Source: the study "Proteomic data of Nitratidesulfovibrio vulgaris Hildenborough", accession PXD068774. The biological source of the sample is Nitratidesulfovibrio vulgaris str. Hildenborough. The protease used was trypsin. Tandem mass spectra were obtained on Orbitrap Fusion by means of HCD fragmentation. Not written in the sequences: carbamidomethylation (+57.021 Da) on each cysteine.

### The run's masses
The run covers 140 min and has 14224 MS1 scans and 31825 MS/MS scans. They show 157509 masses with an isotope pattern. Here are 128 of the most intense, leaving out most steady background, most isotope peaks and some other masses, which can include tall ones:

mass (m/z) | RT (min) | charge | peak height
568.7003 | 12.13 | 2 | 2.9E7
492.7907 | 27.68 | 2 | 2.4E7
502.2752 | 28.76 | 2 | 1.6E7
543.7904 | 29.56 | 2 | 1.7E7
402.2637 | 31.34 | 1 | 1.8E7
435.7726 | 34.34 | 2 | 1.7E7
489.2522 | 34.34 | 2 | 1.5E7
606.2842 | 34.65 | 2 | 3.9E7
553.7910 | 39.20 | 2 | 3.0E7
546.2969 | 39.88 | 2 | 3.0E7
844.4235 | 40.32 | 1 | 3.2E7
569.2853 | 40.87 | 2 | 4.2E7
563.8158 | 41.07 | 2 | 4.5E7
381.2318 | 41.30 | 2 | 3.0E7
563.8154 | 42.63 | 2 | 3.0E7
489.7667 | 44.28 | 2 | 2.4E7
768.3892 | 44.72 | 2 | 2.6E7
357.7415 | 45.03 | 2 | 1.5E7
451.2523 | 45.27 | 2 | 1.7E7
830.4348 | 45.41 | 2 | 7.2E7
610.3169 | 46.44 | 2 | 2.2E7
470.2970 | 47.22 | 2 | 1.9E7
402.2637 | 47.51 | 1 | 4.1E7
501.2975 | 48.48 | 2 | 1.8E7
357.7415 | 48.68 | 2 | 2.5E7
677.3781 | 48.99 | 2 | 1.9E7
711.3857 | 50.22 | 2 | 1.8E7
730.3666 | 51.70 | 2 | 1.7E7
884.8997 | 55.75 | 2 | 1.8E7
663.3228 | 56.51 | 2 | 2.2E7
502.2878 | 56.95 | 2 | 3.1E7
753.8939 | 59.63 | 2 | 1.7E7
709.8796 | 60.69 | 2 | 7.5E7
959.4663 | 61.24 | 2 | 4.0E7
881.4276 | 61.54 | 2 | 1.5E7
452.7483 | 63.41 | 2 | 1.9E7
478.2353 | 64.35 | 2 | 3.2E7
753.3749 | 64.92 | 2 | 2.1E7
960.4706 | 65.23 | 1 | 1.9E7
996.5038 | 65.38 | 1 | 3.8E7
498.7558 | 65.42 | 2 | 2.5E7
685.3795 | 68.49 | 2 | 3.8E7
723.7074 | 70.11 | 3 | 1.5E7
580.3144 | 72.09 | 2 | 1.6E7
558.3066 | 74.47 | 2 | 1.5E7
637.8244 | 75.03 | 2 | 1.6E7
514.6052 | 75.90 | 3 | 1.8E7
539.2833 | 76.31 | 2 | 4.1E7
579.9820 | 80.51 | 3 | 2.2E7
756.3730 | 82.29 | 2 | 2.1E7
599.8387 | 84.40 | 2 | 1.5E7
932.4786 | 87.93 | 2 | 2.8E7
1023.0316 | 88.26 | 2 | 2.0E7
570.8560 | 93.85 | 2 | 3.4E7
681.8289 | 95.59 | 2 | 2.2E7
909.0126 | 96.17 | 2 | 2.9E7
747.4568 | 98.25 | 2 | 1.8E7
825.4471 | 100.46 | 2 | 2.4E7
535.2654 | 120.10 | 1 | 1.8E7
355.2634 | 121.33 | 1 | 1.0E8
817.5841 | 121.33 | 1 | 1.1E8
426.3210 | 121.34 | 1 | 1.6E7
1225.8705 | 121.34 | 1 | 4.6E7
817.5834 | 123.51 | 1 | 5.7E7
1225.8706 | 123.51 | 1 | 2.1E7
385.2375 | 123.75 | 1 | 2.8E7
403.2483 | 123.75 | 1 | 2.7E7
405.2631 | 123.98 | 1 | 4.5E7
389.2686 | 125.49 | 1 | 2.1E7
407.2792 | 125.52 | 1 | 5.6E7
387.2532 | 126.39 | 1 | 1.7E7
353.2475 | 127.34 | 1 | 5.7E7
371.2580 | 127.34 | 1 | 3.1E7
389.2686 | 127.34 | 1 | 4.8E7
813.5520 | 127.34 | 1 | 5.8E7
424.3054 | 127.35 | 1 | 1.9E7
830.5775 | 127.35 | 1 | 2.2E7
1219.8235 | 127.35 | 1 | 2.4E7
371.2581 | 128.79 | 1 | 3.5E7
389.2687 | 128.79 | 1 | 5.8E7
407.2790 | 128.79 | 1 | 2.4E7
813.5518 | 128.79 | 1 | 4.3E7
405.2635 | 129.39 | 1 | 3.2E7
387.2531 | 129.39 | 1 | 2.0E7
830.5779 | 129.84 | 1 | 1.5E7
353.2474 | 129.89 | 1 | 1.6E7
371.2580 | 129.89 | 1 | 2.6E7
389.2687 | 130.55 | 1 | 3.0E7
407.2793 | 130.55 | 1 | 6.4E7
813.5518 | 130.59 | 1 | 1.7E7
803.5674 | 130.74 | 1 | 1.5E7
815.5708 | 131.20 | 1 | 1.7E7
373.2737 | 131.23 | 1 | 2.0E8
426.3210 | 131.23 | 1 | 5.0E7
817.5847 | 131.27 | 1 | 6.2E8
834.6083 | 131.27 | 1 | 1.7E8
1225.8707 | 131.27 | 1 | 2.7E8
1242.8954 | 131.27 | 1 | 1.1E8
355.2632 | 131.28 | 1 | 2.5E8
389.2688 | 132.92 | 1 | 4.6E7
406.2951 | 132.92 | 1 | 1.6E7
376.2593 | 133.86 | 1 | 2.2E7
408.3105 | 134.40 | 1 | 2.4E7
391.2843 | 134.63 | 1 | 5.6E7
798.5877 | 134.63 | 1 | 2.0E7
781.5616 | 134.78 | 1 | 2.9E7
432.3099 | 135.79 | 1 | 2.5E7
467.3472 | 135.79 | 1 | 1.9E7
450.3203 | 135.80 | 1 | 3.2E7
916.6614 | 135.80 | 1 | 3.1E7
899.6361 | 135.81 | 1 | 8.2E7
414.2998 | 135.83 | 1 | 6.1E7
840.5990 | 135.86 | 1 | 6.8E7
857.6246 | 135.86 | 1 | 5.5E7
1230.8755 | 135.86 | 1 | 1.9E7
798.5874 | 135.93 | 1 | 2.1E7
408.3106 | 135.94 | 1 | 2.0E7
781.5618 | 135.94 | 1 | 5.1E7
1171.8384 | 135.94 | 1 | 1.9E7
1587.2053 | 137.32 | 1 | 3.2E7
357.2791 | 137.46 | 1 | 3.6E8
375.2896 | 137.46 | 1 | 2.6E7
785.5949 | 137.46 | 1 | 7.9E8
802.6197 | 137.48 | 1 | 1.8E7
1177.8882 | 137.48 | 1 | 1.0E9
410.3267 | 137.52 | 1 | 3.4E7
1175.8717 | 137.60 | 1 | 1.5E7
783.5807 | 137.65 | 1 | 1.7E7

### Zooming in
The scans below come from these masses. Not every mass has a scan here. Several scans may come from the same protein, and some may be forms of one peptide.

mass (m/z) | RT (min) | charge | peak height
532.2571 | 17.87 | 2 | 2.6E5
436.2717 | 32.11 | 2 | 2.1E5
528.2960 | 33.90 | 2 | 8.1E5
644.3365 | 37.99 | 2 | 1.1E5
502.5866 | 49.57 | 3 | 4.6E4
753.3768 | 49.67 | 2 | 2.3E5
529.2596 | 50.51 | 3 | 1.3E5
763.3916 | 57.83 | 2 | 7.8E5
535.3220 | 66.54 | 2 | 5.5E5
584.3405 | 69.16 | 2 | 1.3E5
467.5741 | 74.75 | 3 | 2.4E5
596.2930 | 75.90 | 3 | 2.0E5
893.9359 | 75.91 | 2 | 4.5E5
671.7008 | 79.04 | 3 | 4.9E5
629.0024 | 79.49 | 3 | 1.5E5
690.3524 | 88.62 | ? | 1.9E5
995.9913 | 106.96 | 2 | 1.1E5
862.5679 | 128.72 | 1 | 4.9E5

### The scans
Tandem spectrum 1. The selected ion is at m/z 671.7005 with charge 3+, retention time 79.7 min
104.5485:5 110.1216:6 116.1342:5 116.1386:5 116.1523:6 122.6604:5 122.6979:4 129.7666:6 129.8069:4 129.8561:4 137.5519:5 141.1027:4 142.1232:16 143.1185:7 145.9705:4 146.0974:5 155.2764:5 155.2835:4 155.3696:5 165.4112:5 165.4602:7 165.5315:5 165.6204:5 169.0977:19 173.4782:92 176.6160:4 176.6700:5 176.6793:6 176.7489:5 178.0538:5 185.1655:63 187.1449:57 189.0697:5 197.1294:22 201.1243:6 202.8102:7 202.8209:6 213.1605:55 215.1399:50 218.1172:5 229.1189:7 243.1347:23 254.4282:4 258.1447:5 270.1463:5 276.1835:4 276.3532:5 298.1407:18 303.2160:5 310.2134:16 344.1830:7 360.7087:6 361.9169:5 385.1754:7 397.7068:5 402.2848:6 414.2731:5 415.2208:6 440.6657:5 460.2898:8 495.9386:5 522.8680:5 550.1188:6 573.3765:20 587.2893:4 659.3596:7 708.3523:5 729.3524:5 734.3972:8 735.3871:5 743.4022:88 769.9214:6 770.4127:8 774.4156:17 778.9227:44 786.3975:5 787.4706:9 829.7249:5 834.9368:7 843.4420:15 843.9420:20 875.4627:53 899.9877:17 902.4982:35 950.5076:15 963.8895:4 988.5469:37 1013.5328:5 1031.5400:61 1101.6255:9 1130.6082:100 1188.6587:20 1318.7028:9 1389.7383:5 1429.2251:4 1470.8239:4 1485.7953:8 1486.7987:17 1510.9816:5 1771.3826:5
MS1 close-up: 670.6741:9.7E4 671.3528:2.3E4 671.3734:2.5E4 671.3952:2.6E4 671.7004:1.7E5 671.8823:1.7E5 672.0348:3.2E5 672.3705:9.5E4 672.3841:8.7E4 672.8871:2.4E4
Labelled peaks:
303.2160  y2 +RK
402.2848  y3 +V
774.4156  y6 +NEE
875.4627  y7 +T
988.5469  y8 +L
1101.6255  y9 +L
1188.6587  y10 +S
659.3596  y11²⁺ +E
1485.7953  y13 +PA
743.4022  y13²⁺
778.9227  y14²⁺ +A
843.4420  y15²⁺ +E
899.9877  y16²⁺ +L
950.5076  y17²⁺ +T
215.1399  b2 +IT
734.3972  y13-H2O²⁺
769.9214  y14-H2O²⁺
770.4127  y14-NH3²⁺
834.9368  y15-NH3²⁺
197.1294  b2-H2O
310.2134  b3-H2O
187.1449  a2
298.1407  int. EAP
344.1830  int. TLE
385.1754  int. PAES
415.2208  int. TLEA
843.9420  y15²⁺ isotope
Best hit: ITLEAPAESLLTNEEVRK, confident, 99%
From: High-affinity branched-chain amino acid ABC transporter ATP-binding protein (DVU_0551, Q72EM6)

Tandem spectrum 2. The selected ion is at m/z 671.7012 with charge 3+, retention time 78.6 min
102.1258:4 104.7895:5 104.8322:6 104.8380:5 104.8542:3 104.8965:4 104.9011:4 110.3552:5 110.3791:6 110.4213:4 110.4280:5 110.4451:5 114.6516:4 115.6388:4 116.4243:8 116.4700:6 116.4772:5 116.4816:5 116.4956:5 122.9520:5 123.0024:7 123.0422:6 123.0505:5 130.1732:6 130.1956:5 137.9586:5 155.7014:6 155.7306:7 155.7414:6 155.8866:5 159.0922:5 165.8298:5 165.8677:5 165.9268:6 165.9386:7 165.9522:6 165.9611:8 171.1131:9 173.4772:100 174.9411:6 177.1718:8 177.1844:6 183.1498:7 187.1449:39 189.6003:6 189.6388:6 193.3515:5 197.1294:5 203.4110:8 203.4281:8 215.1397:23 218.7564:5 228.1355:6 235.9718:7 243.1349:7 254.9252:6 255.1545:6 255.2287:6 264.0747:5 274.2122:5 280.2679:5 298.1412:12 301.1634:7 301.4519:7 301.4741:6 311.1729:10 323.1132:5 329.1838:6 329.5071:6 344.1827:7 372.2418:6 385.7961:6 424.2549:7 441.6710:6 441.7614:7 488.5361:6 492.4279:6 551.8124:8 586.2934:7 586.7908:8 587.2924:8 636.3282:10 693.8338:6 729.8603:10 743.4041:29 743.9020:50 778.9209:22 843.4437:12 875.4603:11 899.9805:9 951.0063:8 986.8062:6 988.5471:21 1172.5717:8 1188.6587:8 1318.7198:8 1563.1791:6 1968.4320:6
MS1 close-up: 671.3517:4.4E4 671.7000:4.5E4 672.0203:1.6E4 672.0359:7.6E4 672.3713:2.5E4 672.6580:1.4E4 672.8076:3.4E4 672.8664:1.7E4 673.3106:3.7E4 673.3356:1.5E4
The same precursor as scan 1. Shared peaks include scan 1's b2, y7, y8, y10, y13²⁺, y14²⁺, y15²⁺ and y16²⁺.
Labelled peaks:
875.4603  y7
988.5471  y8 +L
1188.6587  y10 +SL
743.4041  y13²⁺ +PAE
778.9209  y14²⁺ +A
843.4437  y15²⁺ +E
899.9805  y16²⁺ +L
215.1397  b2 +IT
197.1294  b2-H2O
187.1449  a2
298.1412  int. EAP
311.1729  int. LTN-H2O
329.1838  int. LTN
344.1827  int. TLE
743.9020  y13²⁺ isotope
Best hit: ITLEAPAESLLTNEEVRK, fairly confident, 90%
From: High-affinity branched-chain amino acid ABC transporter ATP-binding protein (DVU_0551, Q72EM6)

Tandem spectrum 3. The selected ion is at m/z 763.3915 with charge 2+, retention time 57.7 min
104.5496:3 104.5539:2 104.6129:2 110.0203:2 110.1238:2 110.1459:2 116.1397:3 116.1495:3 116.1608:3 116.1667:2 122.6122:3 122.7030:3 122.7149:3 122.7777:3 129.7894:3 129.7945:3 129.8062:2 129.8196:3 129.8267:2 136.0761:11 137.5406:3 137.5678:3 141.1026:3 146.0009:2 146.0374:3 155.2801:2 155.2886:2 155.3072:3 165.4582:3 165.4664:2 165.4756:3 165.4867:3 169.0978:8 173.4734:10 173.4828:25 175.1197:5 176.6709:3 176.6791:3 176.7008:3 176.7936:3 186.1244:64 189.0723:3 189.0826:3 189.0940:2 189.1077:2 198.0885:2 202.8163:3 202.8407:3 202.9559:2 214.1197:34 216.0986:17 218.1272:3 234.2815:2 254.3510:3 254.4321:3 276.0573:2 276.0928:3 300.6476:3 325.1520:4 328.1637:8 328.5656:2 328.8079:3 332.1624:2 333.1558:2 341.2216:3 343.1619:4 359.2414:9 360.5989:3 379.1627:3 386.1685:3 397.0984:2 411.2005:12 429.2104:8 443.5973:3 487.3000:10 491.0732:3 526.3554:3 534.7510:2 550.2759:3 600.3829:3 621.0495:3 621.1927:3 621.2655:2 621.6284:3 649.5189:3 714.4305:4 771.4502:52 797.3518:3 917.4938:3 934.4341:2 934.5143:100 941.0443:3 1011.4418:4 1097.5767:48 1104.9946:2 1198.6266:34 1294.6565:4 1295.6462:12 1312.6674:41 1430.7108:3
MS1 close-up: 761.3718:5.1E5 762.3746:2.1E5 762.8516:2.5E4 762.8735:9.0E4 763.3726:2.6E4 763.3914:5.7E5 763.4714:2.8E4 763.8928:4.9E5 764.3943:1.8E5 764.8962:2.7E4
Labelled peaks:
175.1197  y1 +R
359.2414  y3 +AL
487.3000  y4 +Q
600.3829  y5 +I
714.4305  y6 +N
771.4502  y7 +G
934.5143  y8 +Y
1097.5767  y9 +Y
1198.6266  y10 +T
1312.6674  y11 +N
214.1197  b2 +NV
328.1637  b3 +N
429.2104  b4 +T
917.4938  y8-NH3
1294.6565  y11-H2O
1295.6462  y11-NH3
411.2005  b4-H2O
186.1244  a2
198.0885  int. NT-H2O
216.0986  int. NT
379.1627  int. NTY
136.0761  imm. Y
Best hit: NVNTYYGNIQALR, confident, 99%
From: High-affinity branched-chain amino acid ABC transporter ATP-binding protein (DVU_0551, Q72EM6)

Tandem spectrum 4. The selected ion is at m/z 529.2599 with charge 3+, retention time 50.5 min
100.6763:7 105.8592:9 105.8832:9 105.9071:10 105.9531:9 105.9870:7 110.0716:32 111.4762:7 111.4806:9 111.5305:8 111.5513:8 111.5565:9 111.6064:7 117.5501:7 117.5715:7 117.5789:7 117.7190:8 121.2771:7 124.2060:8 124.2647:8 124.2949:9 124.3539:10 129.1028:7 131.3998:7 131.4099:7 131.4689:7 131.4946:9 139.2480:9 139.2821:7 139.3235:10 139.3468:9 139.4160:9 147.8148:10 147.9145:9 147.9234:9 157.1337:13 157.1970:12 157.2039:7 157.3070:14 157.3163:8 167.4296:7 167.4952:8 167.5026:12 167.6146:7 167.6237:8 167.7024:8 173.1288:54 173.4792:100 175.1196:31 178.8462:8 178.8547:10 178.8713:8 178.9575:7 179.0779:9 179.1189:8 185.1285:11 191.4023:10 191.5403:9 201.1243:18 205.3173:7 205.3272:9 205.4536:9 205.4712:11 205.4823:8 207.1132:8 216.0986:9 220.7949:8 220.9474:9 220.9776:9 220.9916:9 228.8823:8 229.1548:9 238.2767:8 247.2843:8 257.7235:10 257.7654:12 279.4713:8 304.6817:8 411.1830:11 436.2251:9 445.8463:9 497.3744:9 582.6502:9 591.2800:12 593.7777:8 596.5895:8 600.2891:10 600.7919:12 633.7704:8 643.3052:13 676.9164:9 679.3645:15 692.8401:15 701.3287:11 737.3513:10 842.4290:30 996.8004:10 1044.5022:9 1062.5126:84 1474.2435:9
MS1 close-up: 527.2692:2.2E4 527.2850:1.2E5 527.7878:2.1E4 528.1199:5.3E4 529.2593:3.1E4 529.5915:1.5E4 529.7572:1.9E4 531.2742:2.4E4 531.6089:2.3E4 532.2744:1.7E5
Labelled peaks:
175.1196  y1 +R
1062.5126  y10
600.2891  y11²⁺ +H
701.3287  y13²⁺ +AM
185.1285  b2 +LA
179.1189  y3-H2O²⁺
1044.5022  y10-H2O
591.2800  y11-H2O²⁺
157.1337  a2
110.0716  imm. H
600.7919  y11²⁺ isotope
Best hit: LAAMHPDSSEATVTR, fairly confident, 90%
From: Lon protease (lon, A0A0H3A8D8)

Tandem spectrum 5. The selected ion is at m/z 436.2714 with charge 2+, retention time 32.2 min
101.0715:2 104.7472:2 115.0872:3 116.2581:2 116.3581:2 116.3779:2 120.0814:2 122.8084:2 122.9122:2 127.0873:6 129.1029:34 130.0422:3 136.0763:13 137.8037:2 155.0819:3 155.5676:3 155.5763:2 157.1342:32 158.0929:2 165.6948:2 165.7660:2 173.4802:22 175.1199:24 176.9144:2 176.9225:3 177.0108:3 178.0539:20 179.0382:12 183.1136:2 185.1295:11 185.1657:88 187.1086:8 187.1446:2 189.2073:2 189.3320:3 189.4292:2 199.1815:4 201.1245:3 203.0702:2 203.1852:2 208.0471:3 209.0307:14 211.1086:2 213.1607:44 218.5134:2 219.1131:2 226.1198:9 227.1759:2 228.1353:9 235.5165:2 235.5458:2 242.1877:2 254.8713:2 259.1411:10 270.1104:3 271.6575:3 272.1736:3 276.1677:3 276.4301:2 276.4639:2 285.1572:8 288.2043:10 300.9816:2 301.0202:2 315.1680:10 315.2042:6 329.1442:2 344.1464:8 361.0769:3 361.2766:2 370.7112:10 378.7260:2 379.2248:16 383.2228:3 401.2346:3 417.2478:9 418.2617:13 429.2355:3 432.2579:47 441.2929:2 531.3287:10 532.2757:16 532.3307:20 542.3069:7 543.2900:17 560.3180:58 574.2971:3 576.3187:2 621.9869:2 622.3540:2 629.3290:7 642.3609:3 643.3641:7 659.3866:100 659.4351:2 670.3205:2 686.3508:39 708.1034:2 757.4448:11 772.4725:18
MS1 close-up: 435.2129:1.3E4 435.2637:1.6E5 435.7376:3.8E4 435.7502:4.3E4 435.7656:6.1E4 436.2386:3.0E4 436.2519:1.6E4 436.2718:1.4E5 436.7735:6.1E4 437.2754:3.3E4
Labelled peaks:
175.1199  y1 +R
276.1677  y2 +T
432.2579  y4 +GV
560.3180  y5 +Q
659.3866  y6 +V
772.4725  y7 +L
213.1607  b2 +VL
158.0929  y1-NH3
259.1411  y2-NH3
542.3069  y5-H2O
543.2900  y5-NH3
271.6575  y5-H2O²⁺
642.3609  y6-NH3
185.1657  a2
183.1136  int. VT-H2O
201.1245  int. VT
228.1353  int. VQ
285.1572  int. VQG
101.0715  imm. Q
Best hit: VLVQGVTR, confident, 98%
From: Lon protease (lon, A0A0H3A8D8)

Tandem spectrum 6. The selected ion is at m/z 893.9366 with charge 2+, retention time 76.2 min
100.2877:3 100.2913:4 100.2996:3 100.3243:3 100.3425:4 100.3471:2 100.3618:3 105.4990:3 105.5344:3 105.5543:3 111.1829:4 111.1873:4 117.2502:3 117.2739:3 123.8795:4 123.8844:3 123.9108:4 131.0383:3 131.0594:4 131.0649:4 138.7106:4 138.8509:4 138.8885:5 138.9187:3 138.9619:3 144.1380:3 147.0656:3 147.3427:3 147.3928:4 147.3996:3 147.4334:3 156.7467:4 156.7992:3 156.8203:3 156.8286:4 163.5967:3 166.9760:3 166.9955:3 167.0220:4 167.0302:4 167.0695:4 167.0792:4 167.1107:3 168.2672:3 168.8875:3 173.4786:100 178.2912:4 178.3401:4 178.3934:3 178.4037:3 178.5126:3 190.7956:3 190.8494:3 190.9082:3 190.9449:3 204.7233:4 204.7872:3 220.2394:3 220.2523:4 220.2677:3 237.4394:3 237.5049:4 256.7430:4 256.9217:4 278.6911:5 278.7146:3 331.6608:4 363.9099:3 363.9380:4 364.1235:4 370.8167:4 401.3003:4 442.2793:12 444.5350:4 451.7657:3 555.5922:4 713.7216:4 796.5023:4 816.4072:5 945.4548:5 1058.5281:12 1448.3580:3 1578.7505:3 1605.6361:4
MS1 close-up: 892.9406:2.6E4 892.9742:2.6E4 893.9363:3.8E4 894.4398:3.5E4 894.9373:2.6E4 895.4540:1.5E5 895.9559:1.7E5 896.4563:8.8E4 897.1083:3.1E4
Labelled peaks:
442.2793  y4
816.4072  y7 +CVD
945.4548  y8 +E
1058.5281  y9 +L
Best hit: VSDAQDILECVDPVAR, fairly confident, 90%
From: Lon protease (lon, A0A0H3A8D8)

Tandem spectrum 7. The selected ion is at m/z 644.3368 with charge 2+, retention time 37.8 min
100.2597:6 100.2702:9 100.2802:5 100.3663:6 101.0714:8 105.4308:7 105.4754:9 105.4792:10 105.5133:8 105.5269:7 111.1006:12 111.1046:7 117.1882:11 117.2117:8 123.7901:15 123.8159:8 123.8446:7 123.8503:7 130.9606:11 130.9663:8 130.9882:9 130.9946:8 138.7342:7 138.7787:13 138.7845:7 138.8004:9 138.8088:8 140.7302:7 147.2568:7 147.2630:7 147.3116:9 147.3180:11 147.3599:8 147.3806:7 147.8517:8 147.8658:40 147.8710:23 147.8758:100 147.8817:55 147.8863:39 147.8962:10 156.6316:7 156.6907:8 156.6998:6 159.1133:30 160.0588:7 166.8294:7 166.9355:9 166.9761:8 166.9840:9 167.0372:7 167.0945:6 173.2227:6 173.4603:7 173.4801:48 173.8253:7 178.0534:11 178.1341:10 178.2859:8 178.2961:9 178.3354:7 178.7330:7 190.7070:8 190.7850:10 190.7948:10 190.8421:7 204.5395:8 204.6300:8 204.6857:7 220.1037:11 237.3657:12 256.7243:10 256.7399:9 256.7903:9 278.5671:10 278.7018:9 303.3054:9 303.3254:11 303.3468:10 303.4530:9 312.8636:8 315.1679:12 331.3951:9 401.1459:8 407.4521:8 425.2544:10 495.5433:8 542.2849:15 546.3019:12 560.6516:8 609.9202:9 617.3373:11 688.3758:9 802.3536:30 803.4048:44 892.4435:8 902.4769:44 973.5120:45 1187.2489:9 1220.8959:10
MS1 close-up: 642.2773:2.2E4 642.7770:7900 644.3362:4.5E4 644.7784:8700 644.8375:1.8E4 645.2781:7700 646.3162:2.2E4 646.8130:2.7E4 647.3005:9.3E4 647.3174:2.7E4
Labelled peaks:
546.3019  y5
617.3373  y6 +A
688.3758  y7 +A
803.4048  y8 +D
902.4769  y9 +V
973.5120  y10 +A
315.1679  b3 +SVQ
542.2849  y11-H2O²⁺
159.1133  a2
101.0714  imm. Q
Best hit: SVQAVDAALNGSR, confident, 99%
From: Lon protease (lon, A0A0H3A8D8)

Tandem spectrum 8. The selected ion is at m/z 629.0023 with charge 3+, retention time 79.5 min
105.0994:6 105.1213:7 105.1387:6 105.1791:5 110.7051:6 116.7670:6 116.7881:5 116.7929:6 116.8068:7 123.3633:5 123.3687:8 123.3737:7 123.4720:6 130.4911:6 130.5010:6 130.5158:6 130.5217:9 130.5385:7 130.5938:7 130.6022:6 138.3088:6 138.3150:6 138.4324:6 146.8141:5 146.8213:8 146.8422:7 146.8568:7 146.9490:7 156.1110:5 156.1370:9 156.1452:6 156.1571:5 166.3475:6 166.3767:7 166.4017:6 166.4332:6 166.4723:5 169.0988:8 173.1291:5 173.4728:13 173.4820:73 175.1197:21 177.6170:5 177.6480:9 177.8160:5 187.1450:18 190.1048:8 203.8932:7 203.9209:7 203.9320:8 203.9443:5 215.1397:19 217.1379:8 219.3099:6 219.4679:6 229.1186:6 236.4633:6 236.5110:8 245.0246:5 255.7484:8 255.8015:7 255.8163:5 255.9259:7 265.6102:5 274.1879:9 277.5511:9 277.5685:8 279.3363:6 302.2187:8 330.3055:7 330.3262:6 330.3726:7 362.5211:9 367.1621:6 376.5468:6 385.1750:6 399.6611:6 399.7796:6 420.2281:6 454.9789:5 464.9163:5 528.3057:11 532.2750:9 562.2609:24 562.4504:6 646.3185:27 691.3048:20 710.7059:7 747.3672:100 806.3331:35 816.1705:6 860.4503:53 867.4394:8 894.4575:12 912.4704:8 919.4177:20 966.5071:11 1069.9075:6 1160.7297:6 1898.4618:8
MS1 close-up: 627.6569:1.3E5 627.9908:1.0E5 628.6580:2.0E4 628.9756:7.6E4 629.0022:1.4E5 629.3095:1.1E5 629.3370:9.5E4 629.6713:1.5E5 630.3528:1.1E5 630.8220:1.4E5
Relative to scan 1, the neutral mass is about 128.09 Da lighter. The peaks in common include that scan's b2. Moved by the same mass: that scan's y2 to 175.1197 (y1 here), y3 to 274.1879 (y2 here), y6 to 646.3185 (y5 here), y7 to 747.3672 (y6 here), y8 to 860.4503 (y7 here).
Labelled peaks:
175.1197  y1 +R
274.1879  y2 +V
532.2750  y4 +EE
646.3185  y5 +N
747.3672  y6 +T
860.4503  y7 +L
215.1397  b2 +IT
528.3057  b5 +LEA
912.4704  b9
894.4575  b9-H2O
187.1450  a2
385.1750  int. PAES
Best hit: ITLEAPAESLLTNEEVR, confident, 99%
From: High-affinity branched-chain amino acid ABC transporter ATP-binding protein (DVU_0551, Q72EM6)

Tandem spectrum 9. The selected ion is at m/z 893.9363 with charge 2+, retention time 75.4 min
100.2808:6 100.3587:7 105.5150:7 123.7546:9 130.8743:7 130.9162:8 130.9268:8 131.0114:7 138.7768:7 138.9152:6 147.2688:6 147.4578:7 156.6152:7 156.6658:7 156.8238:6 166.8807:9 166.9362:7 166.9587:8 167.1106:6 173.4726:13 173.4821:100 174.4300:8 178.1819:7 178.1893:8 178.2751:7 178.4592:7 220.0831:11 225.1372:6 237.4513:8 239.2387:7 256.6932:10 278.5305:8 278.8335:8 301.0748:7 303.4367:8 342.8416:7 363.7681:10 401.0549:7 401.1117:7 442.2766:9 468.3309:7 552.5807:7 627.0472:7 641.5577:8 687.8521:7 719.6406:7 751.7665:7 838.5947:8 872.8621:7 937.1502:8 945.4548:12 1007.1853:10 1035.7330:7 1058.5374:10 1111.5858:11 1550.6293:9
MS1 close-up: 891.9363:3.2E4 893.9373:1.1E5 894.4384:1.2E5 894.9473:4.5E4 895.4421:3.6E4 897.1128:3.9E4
Same precursor as scan 6. The peaks in common include scan 6's y4, y8 and y9.
Labelled peaks:
442.2766  y4
945.4548  y8
1058.5374  y9 +L
Best hit: VSDAQDILECVDPVAR, tentative, 60%; alternatively other, tentative, 40%
From: Lon protease (lon, A0A0H3A8D8), if the peptide is right

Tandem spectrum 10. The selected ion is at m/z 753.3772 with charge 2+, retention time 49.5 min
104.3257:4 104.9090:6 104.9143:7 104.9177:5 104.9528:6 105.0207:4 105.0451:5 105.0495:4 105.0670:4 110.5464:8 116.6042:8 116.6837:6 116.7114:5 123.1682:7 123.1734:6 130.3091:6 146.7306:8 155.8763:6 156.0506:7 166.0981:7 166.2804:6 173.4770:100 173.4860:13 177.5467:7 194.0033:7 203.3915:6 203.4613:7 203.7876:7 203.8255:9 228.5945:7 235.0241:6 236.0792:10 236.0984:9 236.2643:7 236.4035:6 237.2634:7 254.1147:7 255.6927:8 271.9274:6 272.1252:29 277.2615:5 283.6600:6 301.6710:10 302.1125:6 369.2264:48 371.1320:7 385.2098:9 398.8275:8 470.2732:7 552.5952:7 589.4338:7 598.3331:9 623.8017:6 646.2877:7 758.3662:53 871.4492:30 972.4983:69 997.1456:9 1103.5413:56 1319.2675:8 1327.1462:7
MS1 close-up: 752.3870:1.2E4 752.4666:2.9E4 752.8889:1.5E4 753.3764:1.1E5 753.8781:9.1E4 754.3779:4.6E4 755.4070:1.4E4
Labelled peaks:
369.2264  y3 +PPR
470.2732  y4 +T
598.3331  y6 +GA
758.3662  y7 +C
871.4492  y8 +I
972.4983  y9 +T
1103.5413  y10 +M
272.1252  b3-H2O
385.2098  b4-H2O
Best hit: STTLMTICGATPPR, confident, 99%
From: High-affinity branched-chain amino acid ABC transporter ATP-binding protein (DVU_0551, Q72EM6)

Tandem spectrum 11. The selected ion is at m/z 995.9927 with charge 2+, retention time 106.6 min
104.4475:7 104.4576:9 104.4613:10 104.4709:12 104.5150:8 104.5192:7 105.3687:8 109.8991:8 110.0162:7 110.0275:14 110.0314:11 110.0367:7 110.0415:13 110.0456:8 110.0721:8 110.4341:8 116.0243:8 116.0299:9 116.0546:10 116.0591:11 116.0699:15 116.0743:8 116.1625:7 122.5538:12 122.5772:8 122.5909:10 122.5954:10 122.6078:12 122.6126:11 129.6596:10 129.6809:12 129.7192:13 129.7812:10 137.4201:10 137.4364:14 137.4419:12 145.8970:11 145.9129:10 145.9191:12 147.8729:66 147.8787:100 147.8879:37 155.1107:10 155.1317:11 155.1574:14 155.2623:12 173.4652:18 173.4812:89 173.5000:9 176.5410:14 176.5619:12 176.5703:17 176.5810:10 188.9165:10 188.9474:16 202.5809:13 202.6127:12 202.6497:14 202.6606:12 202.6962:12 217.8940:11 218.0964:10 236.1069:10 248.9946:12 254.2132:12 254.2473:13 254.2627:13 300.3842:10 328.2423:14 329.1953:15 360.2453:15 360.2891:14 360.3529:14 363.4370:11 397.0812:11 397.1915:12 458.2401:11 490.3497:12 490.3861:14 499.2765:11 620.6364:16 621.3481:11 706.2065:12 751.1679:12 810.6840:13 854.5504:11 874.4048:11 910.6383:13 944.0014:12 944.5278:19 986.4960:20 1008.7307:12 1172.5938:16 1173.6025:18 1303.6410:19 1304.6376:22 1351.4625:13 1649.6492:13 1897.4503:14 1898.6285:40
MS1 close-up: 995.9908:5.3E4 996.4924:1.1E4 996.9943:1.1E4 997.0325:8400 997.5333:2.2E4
Labelled peaks:
329.1953  y3 +PGR
458.2401  y4 +E
986.4960  y9
1172.5938  y11 +SV
1303.6410  y12 +M
1173.6025  y11 isotope
1304.6376  y12 isotope
Best hit: GISTSEIMSVLNSVDEPGR, fairly confident, 90%
From: Lon protease (lon, A0A0H3A8D8)

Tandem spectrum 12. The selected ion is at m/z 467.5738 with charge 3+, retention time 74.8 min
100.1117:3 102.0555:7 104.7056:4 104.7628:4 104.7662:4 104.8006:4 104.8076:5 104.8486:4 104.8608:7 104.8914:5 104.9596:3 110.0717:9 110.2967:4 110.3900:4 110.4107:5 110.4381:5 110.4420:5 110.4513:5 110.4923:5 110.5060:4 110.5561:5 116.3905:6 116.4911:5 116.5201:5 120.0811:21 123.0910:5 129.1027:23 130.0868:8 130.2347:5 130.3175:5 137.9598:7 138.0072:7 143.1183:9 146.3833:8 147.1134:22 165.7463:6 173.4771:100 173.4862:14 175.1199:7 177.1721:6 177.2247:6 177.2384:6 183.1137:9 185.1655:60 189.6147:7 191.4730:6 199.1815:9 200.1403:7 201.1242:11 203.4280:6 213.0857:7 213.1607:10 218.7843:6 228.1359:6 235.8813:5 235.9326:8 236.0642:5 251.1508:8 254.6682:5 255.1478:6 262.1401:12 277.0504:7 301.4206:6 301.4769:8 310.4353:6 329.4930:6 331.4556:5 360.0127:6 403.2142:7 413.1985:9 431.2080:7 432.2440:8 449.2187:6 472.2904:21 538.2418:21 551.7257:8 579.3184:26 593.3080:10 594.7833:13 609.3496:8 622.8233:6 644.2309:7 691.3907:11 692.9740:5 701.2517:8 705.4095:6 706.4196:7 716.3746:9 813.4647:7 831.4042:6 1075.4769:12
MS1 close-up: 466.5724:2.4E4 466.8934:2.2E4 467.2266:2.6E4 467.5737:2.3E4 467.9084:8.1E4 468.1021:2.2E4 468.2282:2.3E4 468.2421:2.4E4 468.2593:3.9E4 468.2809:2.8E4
Labelled peaks:
147.1134  y1 +K
262.1401  y2 +D
432.2440  y4 +GL
579.3184  y5 +F
716.3746  y6 +H
831.4042  y7 +D
1075.4769  y9 +DE
538.2418  y9²⁺
594.7833  y10²⁺ +L
213.1607  b2 +VI
129.1027  y1-H2O
130.0868  y1-NH3
185.1655  a2
102.0555  imm. E
110.0717  imm. H
120.0811  imm. F
Best hit: VILDEDHFGLDK, confident, 99%
From: Lon protease (lon, A0A0H3A8D8)

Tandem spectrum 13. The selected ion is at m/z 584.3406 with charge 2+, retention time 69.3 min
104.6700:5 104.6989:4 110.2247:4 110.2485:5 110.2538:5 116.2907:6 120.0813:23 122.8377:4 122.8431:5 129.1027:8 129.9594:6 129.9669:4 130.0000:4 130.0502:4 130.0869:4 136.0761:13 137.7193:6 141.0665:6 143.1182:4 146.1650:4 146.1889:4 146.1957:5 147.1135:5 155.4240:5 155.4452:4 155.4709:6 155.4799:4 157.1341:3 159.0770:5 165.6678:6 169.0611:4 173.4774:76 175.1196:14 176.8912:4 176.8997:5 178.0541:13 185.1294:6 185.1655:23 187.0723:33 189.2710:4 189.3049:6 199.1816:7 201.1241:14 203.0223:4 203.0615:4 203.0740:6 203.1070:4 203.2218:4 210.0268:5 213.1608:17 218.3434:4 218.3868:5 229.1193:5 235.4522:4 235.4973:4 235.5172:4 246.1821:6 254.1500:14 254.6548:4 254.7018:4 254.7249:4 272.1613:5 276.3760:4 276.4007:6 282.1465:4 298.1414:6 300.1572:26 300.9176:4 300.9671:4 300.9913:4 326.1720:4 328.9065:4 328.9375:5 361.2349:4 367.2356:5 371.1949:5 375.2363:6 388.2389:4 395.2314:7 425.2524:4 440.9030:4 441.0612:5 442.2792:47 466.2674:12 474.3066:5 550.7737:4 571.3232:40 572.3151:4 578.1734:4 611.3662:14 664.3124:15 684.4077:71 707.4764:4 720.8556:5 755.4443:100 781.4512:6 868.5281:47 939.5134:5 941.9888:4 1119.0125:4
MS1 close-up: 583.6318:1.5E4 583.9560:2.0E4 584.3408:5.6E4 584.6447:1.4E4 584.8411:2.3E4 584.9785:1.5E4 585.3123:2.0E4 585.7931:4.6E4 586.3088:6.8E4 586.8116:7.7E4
Labelled peaks:
175.1196  y1 +R
442.2792  y4 +PAV
571.3232  y5 +E
684.4077  y6 +L
755.4443  y7 +A
868.5281  y8 +L
187.0723  b2 +EG
300.1572  b3 +L
425.2524  y4-NH3
169.0611  b2-H2O
282.1465  b3-H2O
395.2314  b4-H2O
466.2674  b5-H2O
159.0770  a2
272.1613  a3
157.1341  int. LA-CO
185.1294  int. LA
298.1414  int. EPA
Best hit: EGLLALEPAVR, confident, 99%
From: Chemotaxis protein MotA (motA-1, Q72G13)

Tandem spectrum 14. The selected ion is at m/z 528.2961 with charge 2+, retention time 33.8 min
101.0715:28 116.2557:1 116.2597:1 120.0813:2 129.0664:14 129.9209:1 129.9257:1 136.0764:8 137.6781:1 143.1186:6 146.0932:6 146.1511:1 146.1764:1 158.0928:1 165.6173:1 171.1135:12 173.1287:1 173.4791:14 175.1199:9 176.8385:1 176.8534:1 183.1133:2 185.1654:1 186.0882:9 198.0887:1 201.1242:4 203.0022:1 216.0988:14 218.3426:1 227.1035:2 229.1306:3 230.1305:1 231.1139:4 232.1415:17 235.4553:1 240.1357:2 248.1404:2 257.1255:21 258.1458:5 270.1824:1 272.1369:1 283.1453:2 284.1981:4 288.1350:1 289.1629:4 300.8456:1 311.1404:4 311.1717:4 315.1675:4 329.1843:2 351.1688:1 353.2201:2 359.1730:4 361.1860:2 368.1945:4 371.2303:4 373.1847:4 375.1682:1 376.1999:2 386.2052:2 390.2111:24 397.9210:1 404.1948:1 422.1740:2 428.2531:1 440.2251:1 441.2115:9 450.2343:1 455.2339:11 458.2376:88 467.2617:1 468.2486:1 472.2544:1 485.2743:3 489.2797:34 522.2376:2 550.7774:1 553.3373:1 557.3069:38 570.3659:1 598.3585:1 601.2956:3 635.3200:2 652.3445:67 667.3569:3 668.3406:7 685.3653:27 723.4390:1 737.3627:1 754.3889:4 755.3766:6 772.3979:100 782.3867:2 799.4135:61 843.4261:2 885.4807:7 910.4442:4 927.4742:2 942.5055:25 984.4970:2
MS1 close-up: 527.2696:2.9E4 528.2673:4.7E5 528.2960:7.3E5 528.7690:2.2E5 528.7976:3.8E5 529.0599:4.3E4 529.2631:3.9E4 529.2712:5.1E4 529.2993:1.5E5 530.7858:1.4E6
Labelled peaks:
175.1199  y1 +R
232.1415  y2 +G
361.1860  y3 +E
458.2376  y4 +P
557.3069  y5 +V
685.3653  y6 +Q
772.3979  y7 +S
885.4807  y8 +I
942.5055  y9 +G
171.1135  b2 +LG
284.1981  b3 +I
371.2303  b4 +S
598.3585  b6 +QV
158.0928  y1-NH3
440.2251  y4-H2O
441.2115  y4-NH3
667.3569  y6-H2O
668.3406  y6-NH3
754.3889  y7-H2O
755.3766  y7-NH3
353.2201  b4-H2O
143.1186  a2
570.3659  a6
173.1287  int. IS-CO
183.1133  int. IS-H2O
198.0887  int. SQ-H2O
201.1242  int. IS
216.0988  int. SQ
227.1035  int. PE
240.1357  int. GIS-H2O
258.1458  int. GIS
311.1717  int. ISQ-H2O
315.1675  int. SQV
329.1843  int. ISQ
386.2052  int. GISQ
428.2531  int. ISQV
101.0715  imm. Q
Best hit: LGISQVPEGR, confident, 99%
From: High-affinity branched-chain amino acid ABC transporter ATP-binding protein (DVU_0551, Q72EM6)
Likely interfering peptide: AGQFYVTNR/2 at m/z 528.27, with b2 129.0664, b3 257.1255, y2 289.1629, y3 390.2111, b4 404.1948, y4 489.2797, y5 652.3445, y6 799.4135, y7 927.4742, y8 984.4970

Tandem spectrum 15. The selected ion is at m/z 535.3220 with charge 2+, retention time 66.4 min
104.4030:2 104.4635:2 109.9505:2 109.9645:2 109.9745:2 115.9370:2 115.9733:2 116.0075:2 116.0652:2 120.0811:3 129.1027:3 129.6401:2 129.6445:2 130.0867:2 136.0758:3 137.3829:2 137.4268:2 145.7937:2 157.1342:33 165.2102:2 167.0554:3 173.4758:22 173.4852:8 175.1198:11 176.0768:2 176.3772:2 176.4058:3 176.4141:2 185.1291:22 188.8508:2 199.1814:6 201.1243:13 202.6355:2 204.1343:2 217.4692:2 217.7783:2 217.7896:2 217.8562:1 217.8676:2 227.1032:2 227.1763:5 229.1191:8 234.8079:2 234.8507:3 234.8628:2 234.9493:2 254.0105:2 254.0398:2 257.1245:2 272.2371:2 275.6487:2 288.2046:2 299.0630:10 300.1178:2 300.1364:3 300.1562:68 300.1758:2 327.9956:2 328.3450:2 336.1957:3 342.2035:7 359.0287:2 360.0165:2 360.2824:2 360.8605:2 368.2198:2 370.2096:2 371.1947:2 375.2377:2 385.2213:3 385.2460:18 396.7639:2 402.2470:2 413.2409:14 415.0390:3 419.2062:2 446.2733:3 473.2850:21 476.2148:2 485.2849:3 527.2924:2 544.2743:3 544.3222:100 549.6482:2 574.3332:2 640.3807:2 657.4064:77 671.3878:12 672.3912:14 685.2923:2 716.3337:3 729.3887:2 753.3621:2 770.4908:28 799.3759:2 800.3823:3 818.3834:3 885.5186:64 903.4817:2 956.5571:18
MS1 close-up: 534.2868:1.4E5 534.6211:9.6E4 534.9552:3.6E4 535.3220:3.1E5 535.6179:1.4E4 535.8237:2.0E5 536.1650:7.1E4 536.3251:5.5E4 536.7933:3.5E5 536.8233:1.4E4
Labelled peaks:
175.1198  y1 +R
288.2046  y2 +L
402.2470  y3 +N
473.2850  y4 +A
544.3222  y5 +A
657.4064  y6 +I
770.4908  y7 +L
885.5186  y8 +D
956.5571  y9 +A
185.1291  b2 +LA
300.1562  b3 +D
413.2409  b4 +L
385.2213  y3-NH3
527.2924  y5-NH3
640.3807  y6-NH3
157.1342  a2
385.2460  a4
199.1814  int. LI-CO
201.1243  int. DL-CO
227.1763  int. LI
229.1191  int. DL
257.1245  int. AAN
342.2035  int. DLI
370.2096  int. IAAN
Best hit: LADLIAANLR, confident, 99%
From: Lon protease (lon, A0A0H3A8D8)
Likely interfering peptide: FRDPEATIPQAVTR/3 at m/z 534.29, with y3 375.2377, b3 419.2062, y4 446.2733, y5 574.3332, y6 671.3878, b6 716.3337

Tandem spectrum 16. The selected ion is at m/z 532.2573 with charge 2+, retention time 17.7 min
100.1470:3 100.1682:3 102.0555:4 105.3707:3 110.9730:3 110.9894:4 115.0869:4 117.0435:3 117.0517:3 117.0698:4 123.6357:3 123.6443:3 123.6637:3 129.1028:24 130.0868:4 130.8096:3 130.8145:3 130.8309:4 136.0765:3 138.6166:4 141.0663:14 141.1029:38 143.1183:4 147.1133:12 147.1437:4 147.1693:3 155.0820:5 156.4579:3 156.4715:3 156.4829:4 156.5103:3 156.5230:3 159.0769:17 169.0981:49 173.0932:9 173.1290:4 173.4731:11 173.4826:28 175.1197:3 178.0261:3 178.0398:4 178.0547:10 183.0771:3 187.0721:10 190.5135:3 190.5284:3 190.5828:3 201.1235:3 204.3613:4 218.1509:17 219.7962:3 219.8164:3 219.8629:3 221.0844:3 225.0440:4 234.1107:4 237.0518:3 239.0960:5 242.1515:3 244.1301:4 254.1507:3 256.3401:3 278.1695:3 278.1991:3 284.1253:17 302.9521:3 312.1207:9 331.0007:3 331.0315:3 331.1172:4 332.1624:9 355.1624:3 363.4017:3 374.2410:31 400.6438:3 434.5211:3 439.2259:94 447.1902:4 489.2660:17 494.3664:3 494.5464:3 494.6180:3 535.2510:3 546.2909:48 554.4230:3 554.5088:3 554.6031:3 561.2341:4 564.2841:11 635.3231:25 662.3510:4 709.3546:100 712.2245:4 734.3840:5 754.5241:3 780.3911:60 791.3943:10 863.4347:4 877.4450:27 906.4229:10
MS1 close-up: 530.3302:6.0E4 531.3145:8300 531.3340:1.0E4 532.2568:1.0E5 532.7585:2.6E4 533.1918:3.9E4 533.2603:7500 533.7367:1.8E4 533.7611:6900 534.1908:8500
Labelled peaks:
147.1133  y1 +K
218.1509  y2 +A
564.2841  y5 +SMQ
635.3231  y6 +A
734.3840  y7 +V
863.4347  y8 +E
129.1028  y1-H2O
130.0868  y1-NH3
201.1235  y2-NH3
183.0771  b2-H2O
312.1207  b3-H2O
102.0555  a1
173.0932  a2
Best hit: EAEVASMQAK, fairly confident, 90%
From: Lon protease (lon, A0A0H3A8D8)

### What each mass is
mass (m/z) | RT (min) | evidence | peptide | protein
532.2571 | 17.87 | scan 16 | EAEVASMQAK | lon
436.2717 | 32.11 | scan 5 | VLVQGVTR | lon
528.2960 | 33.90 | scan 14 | LGISQVPEGR | High-affinity branched-chain amino acid ABC transporter ATP-binding protein (Q72EM6)
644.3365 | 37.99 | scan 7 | SVQAVDAALNGSR | lon
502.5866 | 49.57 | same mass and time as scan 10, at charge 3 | STTLMTICGATPPR | High-affinity branched-chain amino acid ABC transporter ATP-binding protein (Q72EM6)
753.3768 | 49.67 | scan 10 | STTLMTICGATPPR | High-affinity branched-chain amino acid ABC transporter ATP-binding protein (Q72EM6)
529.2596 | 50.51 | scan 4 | LAAMHPDSSEATVTR | lon
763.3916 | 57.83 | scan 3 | NVNTYYGNIQALR | High-affinity branched-chain amino acid ABC transporter ATP-binding protein (Q72EM6)
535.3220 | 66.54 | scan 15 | LADLIAANLR | lon
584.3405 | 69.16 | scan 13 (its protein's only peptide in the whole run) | EGLLALEPAVR | motA-1 (rests on one peptide)
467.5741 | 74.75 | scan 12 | VILDEDHFGLDK | lon
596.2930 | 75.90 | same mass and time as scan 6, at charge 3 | VSDAQDILECVDPVAR | lon
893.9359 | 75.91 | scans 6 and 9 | VSDAQDILECVDPVAR | lon
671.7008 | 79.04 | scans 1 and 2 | ITLEAPAESLLTNEEVRK | High-affinity branched-chain amino acid ABC transporter ATP-binding protein (Q72EM6)
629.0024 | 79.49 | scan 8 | ITLEAPAESLLTNEEVR | High-affinity branched-chain amino acid ABC transporter ATP-binding protein (Q72EM6)
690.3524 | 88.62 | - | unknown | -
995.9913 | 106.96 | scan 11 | GISTSEIMSVLNSVDEPGR | lon
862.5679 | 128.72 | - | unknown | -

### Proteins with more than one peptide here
- Scans 1, 2, 3, 8, 10 and 14: 5 peptides of High-affinity branched-chain amino acid ABC transporter ATP-binding protein (DVU_0551, Q72EM6). These scans cover residues 6-18, 41-54, 76-85 and 212-229 of its 234 residues.
- Scans 4, 5, 6, 7, 11, 12, 15 and 16: 8 peptides of Lon protease (lon, A0A0H3A8D8). These scans cover residues 116-128, 170-177, 228-256, 259-274, 285-294, 360-374 and 400-411 of its 856 residues. Scan 9 may belong here too.